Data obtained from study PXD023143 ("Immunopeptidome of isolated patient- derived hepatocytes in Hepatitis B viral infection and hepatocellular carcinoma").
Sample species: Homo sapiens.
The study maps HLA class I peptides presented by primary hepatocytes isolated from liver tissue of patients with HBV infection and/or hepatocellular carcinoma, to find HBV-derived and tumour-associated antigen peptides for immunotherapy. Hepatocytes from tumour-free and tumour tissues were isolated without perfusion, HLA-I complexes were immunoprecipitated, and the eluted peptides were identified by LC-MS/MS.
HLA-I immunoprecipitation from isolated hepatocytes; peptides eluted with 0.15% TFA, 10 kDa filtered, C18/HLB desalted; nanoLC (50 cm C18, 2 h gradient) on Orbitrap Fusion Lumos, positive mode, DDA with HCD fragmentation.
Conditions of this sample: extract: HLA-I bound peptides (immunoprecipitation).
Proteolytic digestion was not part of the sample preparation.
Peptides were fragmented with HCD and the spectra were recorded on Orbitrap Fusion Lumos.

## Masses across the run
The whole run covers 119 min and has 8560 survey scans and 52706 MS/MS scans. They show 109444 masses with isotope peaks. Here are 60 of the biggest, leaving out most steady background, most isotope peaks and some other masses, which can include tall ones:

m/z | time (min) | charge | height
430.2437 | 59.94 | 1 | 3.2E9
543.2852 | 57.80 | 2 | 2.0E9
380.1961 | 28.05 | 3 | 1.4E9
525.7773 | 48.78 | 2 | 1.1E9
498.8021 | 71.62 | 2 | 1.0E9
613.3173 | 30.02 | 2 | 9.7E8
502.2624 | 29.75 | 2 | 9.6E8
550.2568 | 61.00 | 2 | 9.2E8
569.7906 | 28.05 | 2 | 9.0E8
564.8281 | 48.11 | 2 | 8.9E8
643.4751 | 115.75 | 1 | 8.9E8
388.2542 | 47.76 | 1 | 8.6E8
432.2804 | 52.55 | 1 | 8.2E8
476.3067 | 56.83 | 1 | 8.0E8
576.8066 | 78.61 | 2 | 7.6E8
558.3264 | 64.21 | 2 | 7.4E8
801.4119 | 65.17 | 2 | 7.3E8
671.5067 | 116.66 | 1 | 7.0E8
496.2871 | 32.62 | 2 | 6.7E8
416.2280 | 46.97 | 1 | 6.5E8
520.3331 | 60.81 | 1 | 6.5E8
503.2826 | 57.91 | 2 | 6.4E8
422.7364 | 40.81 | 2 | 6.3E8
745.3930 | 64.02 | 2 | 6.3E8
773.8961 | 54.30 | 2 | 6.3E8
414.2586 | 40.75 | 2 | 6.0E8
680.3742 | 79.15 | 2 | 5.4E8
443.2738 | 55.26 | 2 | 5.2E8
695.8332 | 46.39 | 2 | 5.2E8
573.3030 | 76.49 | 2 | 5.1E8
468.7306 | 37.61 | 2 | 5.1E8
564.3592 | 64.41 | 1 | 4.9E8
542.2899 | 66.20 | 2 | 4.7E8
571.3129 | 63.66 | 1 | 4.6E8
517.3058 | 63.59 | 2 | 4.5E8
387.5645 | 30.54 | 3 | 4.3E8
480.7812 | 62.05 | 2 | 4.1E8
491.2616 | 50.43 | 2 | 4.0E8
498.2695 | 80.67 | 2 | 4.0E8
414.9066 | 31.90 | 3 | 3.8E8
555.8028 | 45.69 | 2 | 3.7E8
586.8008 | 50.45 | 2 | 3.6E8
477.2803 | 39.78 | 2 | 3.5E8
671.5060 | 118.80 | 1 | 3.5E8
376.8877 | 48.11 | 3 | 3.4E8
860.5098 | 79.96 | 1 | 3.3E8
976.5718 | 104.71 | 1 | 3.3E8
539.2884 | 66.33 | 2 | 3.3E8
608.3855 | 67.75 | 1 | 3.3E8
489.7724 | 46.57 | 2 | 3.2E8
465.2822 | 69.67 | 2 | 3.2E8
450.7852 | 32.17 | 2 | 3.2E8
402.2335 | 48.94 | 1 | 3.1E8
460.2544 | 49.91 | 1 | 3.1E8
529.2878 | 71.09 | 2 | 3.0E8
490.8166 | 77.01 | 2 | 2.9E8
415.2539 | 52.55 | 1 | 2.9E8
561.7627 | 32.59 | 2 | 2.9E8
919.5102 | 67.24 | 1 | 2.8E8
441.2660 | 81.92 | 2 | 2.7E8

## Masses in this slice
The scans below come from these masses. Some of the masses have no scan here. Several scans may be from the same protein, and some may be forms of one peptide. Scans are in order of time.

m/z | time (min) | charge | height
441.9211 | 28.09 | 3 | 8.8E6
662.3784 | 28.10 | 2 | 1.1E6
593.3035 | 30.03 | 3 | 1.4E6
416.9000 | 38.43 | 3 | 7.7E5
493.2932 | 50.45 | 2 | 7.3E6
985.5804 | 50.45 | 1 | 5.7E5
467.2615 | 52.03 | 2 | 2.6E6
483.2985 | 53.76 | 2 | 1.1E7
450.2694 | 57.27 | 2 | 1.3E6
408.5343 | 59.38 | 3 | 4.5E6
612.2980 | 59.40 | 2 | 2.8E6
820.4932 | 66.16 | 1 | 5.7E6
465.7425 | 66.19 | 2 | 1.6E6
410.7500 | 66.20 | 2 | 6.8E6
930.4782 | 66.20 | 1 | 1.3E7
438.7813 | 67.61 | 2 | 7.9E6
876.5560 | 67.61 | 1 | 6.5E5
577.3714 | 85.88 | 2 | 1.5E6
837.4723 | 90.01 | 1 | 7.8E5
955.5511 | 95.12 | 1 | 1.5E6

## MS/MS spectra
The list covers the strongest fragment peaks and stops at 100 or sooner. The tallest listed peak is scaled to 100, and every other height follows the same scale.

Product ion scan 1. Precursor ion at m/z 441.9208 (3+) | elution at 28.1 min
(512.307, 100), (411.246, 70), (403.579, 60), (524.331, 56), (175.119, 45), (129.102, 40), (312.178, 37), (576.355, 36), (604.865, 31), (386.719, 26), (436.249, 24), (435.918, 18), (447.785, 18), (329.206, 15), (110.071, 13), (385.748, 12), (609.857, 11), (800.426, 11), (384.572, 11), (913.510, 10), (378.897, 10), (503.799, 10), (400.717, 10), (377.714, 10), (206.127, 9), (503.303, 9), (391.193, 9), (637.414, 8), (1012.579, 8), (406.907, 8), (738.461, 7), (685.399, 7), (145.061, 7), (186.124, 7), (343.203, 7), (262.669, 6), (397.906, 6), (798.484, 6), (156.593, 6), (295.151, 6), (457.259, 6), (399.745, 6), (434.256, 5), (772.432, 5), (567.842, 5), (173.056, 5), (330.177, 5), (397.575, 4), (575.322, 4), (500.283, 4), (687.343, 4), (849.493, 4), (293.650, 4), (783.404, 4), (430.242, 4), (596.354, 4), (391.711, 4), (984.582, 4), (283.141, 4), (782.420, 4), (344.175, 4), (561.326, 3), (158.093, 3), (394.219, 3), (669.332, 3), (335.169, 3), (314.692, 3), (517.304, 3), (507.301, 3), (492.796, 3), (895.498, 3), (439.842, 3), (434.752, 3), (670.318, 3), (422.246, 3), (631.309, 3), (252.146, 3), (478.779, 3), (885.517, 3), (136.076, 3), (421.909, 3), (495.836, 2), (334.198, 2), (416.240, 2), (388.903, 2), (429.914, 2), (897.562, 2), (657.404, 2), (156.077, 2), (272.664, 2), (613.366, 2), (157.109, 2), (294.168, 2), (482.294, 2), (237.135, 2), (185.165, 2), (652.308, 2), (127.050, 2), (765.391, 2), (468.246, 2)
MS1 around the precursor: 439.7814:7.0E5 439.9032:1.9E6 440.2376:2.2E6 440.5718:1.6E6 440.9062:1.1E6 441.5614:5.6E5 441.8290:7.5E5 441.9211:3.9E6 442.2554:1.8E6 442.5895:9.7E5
Labelled peaks:
  110.071 immonium H
  145.061 a2
  156.593 y2^2
  157.109 y1-H2O
  158.093 y1-NH3
  173.056 b2
  175.119 y1
  186.124 internal GK
  206.127 y3^2
  237.135 internal VH
  262.669 y4^2
  283.141 b3-H2O
  293.650 b5^2
  294.168 y2-H2O
  295.151 y2-NH3
  312.178 y2
  335.169 b6-H2O^2
  344.175 b6^2
  384.572 y9^3
  391.711 b7-H2O^2
  394.219 y3-NH3
  400.717 b7^2
  403.579 y10^3
  411.246 y3
  435.918 parent-H2O^3
  436.249 parent-NH3^3
  447.785 y7^2
  457.259 b8^2
  500.283 internal ERTL
  503.303 y8-H2O^2
  507.301 y4-NH3
  512.307 y8^2
  524.331 y4
  567.842 y9-NH3^2
  575.322 b10^2
  576.355 y9^2
  596.354 y10-NH3^2
  604.865 y10^2
  637.414 y5
  669.332 b6-H2O
  670.318 b6-NH3
  687.343 b6
  738.461 y6
  772.432 a7
  782.420 b7-H2O
  783.404 b7-NH3
  800.426 b7
  885.517 a8
  895.498 b8-H2O
  913.510 b8
  984.582 a9
  1012.579 b9
Peptide call: DGKERTLLVHR (confidence 0.99)

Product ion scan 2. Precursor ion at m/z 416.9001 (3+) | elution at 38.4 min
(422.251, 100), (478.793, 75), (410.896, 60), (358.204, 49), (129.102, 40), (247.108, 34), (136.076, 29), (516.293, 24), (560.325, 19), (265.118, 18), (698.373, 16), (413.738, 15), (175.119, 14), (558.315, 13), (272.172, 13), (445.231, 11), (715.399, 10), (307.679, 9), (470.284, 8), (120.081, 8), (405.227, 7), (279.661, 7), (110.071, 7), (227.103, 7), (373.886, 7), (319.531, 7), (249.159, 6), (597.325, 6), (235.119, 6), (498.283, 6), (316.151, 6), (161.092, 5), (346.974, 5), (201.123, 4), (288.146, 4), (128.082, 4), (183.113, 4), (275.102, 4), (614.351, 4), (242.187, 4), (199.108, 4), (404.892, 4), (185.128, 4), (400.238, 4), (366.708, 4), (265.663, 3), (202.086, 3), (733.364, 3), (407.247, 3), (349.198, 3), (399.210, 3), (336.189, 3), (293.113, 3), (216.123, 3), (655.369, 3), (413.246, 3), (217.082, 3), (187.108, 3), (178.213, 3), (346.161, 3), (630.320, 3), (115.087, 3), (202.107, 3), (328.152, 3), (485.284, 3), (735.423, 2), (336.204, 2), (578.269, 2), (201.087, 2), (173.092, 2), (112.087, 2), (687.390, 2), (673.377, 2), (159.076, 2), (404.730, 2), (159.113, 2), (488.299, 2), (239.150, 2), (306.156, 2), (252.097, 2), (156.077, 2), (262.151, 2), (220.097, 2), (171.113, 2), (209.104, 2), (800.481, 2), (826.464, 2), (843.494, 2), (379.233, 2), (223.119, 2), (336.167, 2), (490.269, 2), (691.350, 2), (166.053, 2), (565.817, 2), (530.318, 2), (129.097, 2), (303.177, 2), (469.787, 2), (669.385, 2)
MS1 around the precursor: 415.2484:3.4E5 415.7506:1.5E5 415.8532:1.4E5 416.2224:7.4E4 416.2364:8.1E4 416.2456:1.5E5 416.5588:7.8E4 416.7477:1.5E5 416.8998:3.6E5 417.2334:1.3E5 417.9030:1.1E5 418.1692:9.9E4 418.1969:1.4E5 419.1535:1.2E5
Labelled peaks:
  112.087 immonium R-NH3
  136.076 immonium Y
  175.119 y1
  242.187 internal IK
  265.118 a2
  272.172 y2
  275.102 b2-H2O
  293.113 b2
  307.679 y4^2
  319.531 y7^3
  349.198 y5-H2O^2
  358.204 y5^2
  373.886 y8^3
  410.896 parent-H2O^3
  413.246 y6-H2O^2
  413.738 y6-NH3^2
  422.251 y6^2
  469.787 y7-H2O^2
  470.284 y7-NH3^2
  478.793 y7^2
  560.325 y8^2
  597.325 y4-NH3
  614.351 y4
  698.373 y5-NH3
  715.399 y5
  826.464 y6-NH3
  843.494 y6
Peptide call: EYIKTWRPR (confidence 0.99)

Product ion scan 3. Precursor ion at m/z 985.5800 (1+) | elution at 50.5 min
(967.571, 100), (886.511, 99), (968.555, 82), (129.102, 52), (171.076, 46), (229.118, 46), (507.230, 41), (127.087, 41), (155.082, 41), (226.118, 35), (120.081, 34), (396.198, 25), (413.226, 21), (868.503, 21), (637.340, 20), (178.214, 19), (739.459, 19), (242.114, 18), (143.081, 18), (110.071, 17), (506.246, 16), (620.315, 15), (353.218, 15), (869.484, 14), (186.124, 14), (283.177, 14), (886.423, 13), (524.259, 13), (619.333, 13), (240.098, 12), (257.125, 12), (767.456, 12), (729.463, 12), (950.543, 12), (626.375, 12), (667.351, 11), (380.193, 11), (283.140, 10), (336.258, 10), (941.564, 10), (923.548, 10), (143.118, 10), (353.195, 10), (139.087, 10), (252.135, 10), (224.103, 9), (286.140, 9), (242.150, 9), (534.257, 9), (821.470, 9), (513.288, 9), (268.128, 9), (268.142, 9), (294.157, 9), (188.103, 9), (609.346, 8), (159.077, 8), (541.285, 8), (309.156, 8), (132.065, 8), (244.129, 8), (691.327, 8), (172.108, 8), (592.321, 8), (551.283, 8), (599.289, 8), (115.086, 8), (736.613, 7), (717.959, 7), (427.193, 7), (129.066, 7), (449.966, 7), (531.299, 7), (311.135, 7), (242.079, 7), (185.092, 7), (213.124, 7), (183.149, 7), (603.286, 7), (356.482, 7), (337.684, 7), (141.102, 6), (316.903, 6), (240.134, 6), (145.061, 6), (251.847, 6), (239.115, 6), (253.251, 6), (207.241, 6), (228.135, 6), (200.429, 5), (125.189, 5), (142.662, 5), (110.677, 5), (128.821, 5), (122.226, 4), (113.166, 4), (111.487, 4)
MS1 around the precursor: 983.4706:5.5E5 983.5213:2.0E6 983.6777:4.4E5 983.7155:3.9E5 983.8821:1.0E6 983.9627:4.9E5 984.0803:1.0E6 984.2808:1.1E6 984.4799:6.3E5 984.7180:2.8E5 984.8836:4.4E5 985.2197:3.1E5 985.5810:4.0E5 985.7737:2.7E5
Labelled peaks:
  257.125 b2
  413.226 b3
  513.288 a4
  524.259 b4-NH3
  541.285 b4
  637.340 b5-NH3
  729.463 y6
  739.459 a6
  767.456 b6
  868.503 b7
  967.571 parent-H2O
  968.555 parent-NH3
Peptide call: QQRQLITV (confidence 0.90)

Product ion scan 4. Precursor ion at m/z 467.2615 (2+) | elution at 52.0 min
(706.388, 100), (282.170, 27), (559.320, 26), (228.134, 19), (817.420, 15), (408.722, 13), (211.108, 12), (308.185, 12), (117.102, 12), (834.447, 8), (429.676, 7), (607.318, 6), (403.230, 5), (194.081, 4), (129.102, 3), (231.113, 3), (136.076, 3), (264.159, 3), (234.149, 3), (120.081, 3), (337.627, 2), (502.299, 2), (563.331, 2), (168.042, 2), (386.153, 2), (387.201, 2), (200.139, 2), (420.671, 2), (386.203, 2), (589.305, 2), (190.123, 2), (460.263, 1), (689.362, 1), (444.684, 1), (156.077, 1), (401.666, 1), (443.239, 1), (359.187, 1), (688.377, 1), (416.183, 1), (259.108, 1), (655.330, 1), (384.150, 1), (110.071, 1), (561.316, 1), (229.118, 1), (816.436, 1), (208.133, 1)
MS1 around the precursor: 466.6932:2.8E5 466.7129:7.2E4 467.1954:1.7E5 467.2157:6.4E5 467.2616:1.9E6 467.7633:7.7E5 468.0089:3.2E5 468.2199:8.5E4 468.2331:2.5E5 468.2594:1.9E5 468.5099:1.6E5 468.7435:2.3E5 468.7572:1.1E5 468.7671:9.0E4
Labelled peaks:
  120.081 immonium F
  200.139 a2
  211.108 b2-NH3
  228.134 b2
  229.118 y2-H2O
  386.203 y3-NH3
  403.230 y3
  408.722 b7^2
  502.299 y4
  559.320 y5
  688.377 y6-H2O
  689.362 y6-NH3
  706.388 y6
  816.436 b7
  817.420 y7-NH3
  834.447 y7
Peptide call: VQFGVREV (confidence 0.99)

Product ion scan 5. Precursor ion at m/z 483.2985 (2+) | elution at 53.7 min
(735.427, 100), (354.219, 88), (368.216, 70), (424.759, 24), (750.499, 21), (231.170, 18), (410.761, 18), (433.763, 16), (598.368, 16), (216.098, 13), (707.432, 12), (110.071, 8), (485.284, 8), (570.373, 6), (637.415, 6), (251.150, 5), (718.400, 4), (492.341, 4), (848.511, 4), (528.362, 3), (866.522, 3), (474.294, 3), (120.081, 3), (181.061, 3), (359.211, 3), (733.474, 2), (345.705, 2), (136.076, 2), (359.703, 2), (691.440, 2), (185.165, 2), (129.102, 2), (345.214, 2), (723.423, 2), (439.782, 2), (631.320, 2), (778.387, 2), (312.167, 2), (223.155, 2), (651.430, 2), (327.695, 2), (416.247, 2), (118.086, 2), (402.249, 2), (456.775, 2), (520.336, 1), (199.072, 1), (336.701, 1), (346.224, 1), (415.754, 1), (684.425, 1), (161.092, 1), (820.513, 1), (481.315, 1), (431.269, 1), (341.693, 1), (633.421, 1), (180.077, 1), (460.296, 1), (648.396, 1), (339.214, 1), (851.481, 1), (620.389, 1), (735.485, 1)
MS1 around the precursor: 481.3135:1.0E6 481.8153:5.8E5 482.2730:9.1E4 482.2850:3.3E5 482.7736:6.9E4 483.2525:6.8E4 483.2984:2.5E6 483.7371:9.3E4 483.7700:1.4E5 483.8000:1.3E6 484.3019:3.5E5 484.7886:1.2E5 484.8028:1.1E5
Labelled peaks:
  110.071 immonium H
  118.086 y1
  199.072 b2-NH3
  216.098 b2
  223.155 internal LH-CO
  231.170 y2
  251.150 internal LH
  359.211 b6-H2O^2
  359.703 b6-NH3^2
  368.216 b6^2
  415.754 b7-H2O^2
  416.247 b7-NH3^2
  424.759 b7^2
  431.269 y7-NH3^2
  439.782 y7^2
  474.294 parent-H2O^2
  481.315 y4
  485.284 b4
  520.336 internal LRLH
  570.373 a5
  598.368 b5
  620.389 y5-NH3
  637.415 y5
  707.432 a6
  718.400 b6-NH3
  733.474 y6-NH3
  735.427 b6
  750.499 y6
  820.513 a7
  848.511 b7
Peptide call: SQLRLHLV (confidence 0.99)

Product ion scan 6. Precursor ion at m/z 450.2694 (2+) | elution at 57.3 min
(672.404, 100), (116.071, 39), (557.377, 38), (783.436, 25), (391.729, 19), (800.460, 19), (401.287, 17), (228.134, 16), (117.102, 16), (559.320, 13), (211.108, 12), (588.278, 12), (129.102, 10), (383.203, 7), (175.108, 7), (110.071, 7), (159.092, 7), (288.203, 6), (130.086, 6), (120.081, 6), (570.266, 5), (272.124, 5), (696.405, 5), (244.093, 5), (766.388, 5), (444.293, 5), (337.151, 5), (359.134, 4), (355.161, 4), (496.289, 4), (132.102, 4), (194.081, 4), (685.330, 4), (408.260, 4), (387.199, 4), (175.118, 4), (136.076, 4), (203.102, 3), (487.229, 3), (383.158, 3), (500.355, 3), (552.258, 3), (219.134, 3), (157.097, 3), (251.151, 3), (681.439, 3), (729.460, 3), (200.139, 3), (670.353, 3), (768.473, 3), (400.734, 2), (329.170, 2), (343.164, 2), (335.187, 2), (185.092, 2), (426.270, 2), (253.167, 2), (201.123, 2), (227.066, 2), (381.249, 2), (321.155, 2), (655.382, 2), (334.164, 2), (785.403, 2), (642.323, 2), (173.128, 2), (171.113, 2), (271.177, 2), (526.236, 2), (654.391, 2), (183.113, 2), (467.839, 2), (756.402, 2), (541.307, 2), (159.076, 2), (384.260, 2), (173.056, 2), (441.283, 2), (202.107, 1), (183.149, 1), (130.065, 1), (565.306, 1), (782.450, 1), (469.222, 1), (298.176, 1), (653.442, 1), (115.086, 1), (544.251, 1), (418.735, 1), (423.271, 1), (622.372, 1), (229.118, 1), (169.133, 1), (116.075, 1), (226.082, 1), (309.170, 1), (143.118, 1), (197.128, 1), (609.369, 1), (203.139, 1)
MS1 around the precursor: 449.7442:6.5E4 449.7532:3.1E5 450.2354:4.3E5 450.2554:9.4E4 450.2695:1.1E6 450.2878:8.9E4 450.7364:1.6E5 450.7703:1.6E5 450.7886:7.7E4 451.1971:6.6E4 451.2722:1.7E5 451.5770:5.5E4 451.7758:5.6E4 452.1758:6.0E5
Labelled peaks:
  129.102 internal GV-CO
  132.102 y1
  157.097 internal GV
  173.056 internal DG
  200.139 a2
  211.108 b2-NH3
  228.134 b2
  244.093 internal QD
  271.177 y2-NH3
  272.124 internal DGV
  288.203 y2
  343.164 b3
  383.158 b4-NH3
  384.260 y3-NH3
  391.729 y7-H2O^2
  400.734 y7^2
  401.287 y3
  500.355 y4
  557.377 y5
  654.391 y6-H2O
  655.382 y6-NH3
  672.404 y6
  782.450 y7-H2O
  783.436 y7-NH3
  800.460 y7
Peptide call: VQDGVLRI (confidence 0.99)

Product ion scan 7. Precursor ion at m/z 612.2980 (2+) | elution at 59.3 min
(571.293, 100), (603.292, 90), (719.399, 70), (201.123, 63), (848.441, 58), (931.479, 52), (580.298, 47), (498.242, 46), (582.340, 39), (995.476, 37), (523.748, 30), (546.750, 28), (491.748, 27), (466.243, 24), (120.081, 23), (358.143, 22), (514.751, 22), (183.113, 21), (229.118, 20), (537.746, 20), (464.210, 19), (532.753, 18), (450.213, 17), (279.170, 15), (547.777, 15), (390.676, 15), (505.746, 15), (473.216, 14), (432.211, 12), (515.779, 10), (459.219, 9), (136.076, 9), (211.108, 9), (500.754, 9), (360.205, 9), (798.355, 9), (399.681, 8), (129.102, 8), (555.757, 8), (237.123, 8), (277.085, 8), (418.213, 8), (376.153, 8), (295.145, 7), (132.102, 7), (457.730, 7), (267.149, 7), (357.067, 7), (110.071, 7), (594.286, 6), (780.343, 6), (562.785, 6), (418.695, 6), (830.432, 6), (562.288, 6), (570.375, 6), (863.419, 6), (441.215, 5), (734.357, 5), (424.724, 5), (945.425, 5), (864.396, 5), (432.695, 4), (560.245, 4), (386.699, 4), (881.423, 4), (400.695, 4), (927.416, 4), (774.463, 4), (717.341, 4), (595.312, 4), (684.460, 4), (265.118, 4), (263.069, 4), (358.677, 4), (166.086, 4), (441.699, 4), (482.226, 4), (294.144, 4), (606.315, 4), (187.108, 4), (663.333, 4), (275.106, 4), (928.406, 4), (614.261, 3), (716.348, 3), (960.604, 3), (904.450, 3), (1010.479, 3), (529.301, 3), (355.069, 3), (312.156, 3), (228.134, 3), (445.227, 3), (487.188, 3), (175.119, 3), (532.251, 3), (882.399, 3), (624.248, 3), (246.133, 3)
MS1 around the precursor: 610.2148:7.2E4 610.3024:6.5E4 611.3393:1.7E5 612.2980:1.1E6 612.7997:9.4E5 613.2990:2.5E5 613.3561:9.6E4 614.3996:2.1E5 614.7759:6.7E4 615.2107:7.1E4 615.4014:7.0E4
Labelled peaks:
  110.071 immonium H
  120.081 immonium F
  132.102 y1
  201.123 a2
  211.108 b2-H2O
  229.118 b2
  267.149 internal FF-CO
  277.085 internal M(ox)E
  279.170 y2
  295.145 internal FF
  312.156 b3-CH4SO
  358.143 b3-H2O
  360.205 y5^2
  376.153 b3
  390.676 b6-H2O^2
  399.681 b6^2
  424.724 y6^2
  464.210 b7-H2O^2
  466.243 y7-CH4SO^2
  473.216 b7^2
  487.188 b4-H2O
  498.242 y7^2
  515.779 y8-CH4SO^2
  537.746 b8-H2O^2
  546.750 b8^2
  547.777 y8^2
  580.298 parent-CH4SO^2
  582.340 y4
  603.292 parent-H2O^2
  624.248 b5-H2O
  719.399 y5
  734.357 b6-CH4SO
  780.343 b6-H2O
  798.355 b6
  830.432 y6-H2O
  848.441 y6
  881.423 b7-CH4SO
  927.416 b7-H2O
  928.406 b7-NH3
  931.479 y7-CH4SO
  945.425 b7
  995.476 y7
Peptide call: EVM(ox)EHRFFL (confidence 0.99)

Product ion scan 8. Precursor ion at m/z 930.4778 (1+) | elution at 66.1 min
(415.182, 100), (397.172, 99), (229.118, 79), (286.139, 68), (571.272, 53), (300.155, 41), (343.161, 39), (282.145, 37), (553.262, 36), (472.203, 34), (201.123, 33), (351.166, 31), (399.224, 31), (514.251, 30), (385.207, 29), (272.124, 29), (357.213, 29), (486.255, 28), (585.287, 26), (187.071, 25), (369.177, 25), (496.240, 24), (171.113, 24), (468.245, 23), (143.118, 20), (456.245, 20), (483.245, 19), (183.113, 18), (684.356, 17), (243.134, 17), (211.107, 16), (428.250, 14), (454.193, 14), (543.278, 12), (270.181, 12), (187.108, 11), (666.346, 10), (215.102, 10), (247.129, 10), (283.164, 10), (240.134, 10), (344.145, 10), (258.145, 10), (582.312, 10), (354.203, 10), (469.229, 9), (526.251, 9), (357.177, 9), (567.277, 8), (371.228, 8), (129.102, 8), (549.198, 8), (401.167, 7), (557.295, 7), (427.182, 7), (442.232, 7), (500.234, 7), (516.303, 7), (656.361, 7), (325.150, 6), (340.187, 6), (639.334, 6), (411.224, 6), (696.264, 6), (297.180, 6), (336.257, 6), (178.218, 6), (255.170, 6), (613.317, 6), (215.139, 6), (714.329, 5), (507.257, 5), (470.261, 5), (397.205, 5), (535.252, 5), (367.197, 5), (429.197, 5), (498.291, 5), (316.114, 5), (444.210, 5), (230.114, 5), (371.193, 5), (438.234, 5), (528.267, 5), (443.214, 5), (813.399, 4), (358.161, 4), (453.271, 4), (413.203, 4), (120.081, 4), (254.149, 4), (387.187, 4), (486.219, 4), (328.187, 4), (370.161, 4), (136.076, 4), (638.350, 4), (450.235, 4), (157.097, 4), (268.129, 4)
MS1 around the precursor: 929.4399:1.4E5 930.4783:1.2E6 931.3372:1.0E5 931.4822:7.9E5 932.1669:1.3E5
Labelled peaks:
  201.123 a2
  229.118 b2
  247.129 y2
  270.181 internal VGI
  272.124 internal DVG
  286.139 internal VAD
  300.155 b3
  343.161 internal ADVG
  385.207 internal VADV
  387.187 a4
  397.172 b4-H2O
  399.224 y4-H2O
  415.182 b4
  486.255 a5
  496.240 b5-H2O
  498.291 y5-H2O
  514.251 b5
  516.303 y5
  543.278 a6
  553.262 b6-H2O
  571.272 b6
  613.317 y6-H2O
  656.361 a7
  666.346 b7-H2O
  684.356 b7
  813.399 b8
Peptide call: EVADVGIEV (confidence 0.99)

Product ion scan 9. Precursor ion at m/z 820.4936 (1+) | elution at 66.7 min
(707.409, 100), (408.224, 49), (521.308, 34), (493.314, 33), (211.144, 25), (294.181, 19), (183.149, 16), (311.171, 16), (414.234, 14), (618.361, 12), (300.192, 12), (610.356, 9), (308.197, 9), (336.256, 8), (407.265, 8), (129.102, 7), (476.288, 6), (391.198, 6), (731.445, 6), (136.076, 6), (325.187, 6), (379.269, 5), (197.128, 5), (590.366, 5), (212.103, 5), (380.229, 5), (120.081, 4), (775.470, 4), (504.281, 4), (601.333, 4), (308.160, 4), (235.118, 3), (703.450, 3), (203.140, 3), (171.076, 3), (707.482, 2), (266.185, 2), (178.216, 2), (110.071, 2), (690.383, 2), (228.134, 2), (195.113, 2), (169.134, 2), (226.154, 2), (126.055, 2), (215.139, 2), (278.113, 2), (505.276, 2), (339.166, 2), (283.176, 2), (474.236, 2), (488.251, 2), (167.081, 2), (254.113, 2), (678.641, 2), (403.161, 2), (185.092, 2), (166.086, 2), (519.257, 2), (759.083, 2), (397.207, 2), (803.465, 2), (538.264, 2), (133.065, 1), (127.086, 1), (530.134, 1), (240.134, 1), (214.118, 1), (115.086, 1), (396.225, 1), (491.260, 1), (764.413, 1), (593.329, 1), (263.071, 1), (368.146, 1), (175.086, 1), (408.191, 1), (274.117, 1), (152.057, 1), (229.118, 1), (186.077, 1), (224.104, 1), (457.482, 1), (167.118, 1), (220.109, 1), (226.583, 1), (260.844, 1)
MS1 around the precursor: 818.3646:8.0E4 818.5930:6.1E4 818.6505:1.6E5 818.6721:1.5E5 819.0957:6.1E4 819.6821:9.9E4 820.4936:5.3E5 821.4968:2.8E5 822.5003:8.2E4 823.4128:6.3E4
Labelled peaks:
  167.118 internal PP-CO
  169.134 internal PV-CO
  183.149 a2
  195.113 internal PP
  197.128 internal PV
  203.140 y2
  211.144 b2
  212.103 internal NP
  214.118 internal VN
  294.181 internal PPV
  300.192 y3
  308.197 b3
  311.171 internal PVN
  325.187 internal NPL
  379.269 a4
  396.225 y4-H2O
  397.207 y4-NH3
  407.265 b4
  408.224 internal PPVN
  414.234 y4
  493.314 a5
  504.281 b5-NH3
  505.276 internal PPVNP
  521.308 b5
  590.366 a6
  593.329 y6-NH3
  601.333 b6-NH3
  610.356 y6
  618.361 b6
  690.383 y7-NH3
  703.450 a7
  707.409 y7
  731.445 b7
  803.465 parent-NH3
Peptide call: IPPVNPLA (confidence 0.99)

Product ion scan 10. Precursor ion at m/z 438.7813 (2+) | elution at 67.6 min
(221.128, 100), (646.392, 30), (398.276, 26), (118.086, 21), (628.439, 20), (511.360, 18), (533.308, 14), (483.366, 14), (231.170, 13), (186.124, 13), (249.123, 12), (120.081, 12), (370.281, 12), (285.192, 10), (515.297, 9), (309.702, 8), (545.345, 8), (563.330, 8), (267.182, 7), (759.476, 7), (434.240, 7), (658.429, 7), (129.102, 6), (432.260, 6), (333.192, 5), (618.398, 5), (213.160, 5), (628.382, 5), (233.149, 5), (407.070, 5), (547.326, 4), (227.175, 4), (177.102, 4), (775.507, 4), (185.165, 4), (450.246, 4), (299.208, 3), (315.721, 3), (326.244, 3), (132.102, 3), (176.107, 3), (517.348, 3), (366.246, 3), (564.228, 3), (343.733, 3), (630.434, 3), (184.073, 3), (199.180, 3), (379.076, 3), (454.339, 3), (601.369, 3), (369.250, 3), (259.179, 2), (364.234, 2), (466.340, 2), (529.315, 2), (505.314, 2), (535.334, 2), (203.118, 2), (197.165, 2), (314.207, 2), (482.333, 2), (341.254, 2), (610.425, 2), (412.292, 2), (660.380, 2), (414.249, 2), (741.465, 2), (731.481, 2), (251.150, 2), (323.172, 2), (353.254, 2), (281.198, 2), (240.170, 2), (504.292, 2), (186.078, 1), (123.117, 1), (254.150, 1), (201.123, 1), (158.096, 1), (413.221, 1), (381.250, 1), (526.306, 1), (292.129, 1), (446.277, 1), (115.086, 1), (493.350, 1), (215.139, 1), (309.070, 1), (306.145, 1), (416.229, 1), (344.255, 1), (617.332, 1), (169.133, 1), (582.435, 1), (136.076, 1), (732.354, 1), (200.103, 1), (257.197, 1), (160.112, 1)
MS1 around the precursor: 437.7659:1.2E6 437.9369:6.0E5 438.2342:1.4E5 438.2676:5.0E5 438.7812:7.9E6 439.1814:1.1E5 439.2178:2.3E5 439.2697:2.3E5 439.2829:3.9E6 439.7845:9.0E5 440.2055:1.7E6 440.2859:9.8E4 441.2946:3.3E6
Labelled peaks:
  118.086 y1
  120.081 immonium F
  186.124 internal GK
  199.180 internal IL-CO
  213.160 y2-H2O
  221.128 a2
  227.175 internal IL
  231.170 y2
  249.123 b2
  285.192 internal GKV
  306.145 b3
  326.244 y3-H2O
  333.192 internal FGK
  341.254 internal KVI
  344.255 y3
  398.276 internal GKVI
  416.229 b4-H2O
  432.260 internal FGKV
  434.240 b4
  454.339 internal KVIL
  505.314 a5
  515.297 b5-H2O
  533.308 b5
  618.398 a6
  628.382 b6-H2O
  628.439 y6
  646.392 b6
  731.481 a7
  741.465 b7-H2O
  759.476 b7
  775.507 y7
Peptide call: TFGKVILV (confidence 0.95)

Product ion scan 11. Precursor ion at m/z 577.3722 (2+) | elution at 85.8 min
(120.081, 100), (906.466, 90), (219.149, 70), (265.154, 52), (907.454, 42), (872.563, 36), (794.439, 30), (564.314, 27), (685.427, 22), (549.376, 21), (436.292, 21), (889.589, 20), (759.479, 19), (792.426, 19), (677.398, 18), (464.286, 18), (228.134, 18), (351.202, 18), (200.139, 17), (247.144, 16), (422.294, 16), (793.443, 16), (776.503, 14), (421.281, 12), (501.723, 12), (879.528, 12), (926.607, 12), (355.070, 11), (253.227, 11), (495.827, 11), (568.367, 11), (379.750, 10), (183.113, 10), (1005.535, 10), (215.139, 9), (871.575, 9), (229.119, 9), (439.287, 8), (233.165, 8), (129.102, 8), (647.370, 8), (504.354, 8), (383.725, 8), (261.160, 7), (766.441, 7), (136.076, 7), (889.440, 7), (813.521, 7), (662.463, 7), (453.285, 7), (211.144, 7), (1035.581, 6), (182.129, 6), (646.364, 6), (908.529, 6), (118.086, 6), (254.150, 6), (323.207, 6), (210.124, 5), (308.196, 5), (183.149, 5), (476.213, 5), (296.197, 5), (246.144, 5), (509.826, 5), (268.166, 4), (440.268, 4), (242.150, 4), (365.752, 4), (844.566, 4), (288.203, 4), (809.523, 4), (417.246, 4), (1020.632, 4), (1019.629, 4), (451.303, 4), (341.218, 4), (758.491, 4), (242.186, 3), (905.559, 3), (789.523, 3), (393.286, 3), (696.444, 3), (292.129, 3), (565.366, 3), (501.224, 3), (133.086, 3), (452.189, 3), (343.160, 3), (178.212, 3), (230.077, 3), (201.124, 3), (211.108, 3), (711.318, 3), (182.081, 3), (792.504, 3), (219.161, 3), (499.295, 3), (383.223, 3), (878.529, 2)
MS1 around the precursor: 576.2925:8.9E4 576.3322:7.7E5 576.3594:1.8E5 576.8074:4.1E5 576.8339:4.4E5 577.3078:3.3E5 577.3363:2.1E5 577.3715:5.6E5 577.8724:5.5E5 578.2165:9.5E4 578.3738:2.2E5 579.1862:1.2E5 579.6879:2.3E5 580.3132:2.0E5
Labelled peaks:
  118.086 y1
  120.081 immonium F
  200.139 a2
  210.124 b2-H2O
  211.108 b2-NH3
  228.134 b2
  247.144 y2-H2O
  265.154 y2
  308.196 internal PPL
  323.207 b3-H2O
  341.218 b3
  379.750 b7-H2O^2
  421.281 internal PPLI
  436.292 b8-H2O^2
  451.303 b4-H2O
  509.826 b9-H2O^2
  568.367 parent-H2O^2
  685.427 y6
  758.491 b7-H2O
  759.479 b7-NH3
  776.503 b7
  813.521 y7
  871.575 b8-H2O
  872.563 b8-NH3
  889.589 b8
  926.607 y8
  1019.629 b9-NH3
  1020.632 b9-NH3 M+1
Peptide call: QVIKPPLIFV (confidence 0.99)

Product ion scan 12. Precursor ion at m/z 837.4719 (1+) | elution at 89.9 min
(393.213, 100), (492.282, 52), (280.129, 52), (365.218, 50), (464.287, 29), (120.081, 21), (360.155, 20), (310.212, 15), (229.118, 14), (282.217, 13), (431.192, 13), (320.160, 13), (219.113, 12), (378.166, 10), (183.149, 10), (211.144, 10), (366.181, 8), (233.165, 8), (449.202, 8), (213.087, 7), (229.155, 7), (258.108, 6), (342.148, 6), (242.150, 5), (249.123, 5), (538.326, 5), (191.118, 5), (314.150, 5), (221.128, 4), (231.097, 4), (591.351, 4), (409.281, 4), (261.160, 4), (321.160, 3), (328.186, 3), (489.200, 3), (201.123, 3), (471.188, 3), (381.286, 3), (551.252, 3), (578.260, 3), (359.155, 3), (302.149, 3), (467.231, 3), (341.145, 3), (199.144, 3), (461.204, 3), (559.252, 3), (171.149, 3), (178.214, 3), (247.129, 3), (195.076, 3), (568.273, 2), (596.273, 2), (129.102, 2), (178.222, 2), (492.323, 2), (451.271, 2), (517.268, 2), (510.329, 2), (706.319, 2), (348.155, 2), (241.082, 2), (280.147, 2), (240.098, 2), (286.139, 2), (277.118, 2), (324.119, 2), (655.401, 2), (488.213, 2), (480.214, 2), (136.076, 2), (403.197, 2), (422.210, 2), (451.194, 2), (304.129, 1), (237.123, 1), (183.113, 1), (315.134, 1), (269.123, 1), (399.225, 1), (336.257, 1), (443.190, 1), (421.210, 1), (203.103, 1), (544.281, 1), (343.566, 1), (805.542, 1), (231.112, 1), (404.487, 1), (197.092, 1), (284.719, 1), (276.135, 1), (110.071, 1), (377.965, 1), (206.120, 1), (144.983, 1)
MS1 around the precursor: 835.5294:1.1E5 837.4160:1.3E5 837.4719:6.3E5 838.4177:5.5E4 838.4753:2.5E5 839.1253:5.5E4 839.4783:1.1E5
Labelled peaks:
  229.118 y2-H2O
  247.129 y2
  280.129 b3
  310.212 internal PLV
  328.186 y3-H2O
  365.218 a4
  393.213 b4
  409.281 internal PLVV
  464.287 a5
  492.282 b5
  538.326 internal PLVVE
  591.351 b6
  655.401 y6
Peptide call: (pyro)-QAPLVVEV (confidence 0.98)

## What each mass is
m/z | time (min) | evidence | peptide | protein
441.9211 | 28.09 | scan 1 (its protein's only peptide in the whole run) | DGKERTLLVHR | RTCB (rests on one peptide)
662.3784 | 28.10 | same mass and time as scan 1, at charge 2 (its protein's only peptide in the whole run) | DGKERTLLVHR | RTCB (rests on one peptide)
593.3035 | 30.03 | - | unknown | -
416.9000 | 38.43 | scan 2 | EYIKTWRPR | AKT2 (or a close relative)
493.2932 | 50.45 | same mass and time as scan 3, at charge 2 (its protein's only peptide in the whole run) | QQRQLITV | PDHX (rests on one peptide)
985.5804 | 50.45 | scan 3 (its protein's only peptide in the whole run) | QQRQLITV | PDHX (rests on one peptide)
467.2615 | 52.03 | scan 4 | VQFGVREV | CNOT1
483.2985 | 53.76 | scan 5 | SQLRLHLV | HSPG2
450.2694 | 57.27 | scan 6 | VQDGVLRI | HSPG2
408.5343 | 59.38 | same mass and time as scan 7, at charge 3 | EVM(ox)EHRFFL | AKT2
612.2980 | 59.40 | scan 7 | EVM(ox)EHRFFL | AKT2
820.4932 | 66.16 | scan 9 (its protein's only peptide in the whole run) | IPPVNPLA | PRR13 (rests on one peptide)
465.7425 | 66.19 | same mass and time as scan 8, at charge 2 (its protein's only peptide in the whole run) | EVADVGIEV | ZNF800 (rests on one peptide)
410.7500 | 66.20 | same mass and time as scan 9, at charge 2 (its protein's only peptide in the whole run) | IPPVNPLA | PRR13 (rests on one peptide)
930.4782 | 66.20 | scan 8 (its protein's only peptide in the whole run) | EVADVGIEV | ZNF800 (rests on one peptide)
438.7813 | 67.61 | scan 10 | TFGKVILV | AKT2 (or a close relative)
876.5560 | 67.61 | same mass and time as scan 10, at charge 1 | TFGKVILV | AKT2 (or a close relative)
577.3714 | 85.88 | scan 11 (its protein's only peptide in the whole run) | QVIKPPLIFV | TCOF1 (rests on one peptide)
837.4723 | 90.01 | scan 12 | (pyro)-QAPLVVEV | HSPG2
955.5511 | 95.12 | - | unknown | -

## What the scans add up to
- Scans 2, 7 and 10: 3 peptides of RAC-beta serine/threonine-protein kinase (AKT2, P31751). These scans cover residues 17-25, 162-169 and 402-410 of its 481 residues. 2 of the peptides could also come from a close relative.
- Scans 5, 6 and 12: 3 peptides of Basement membrane-specific heparan sulfate proteoglycan core protein (HSPG2, P98160). These scans cover residues 1674-1681, 2974-2981 and 3446-3453 of its 4391 residues.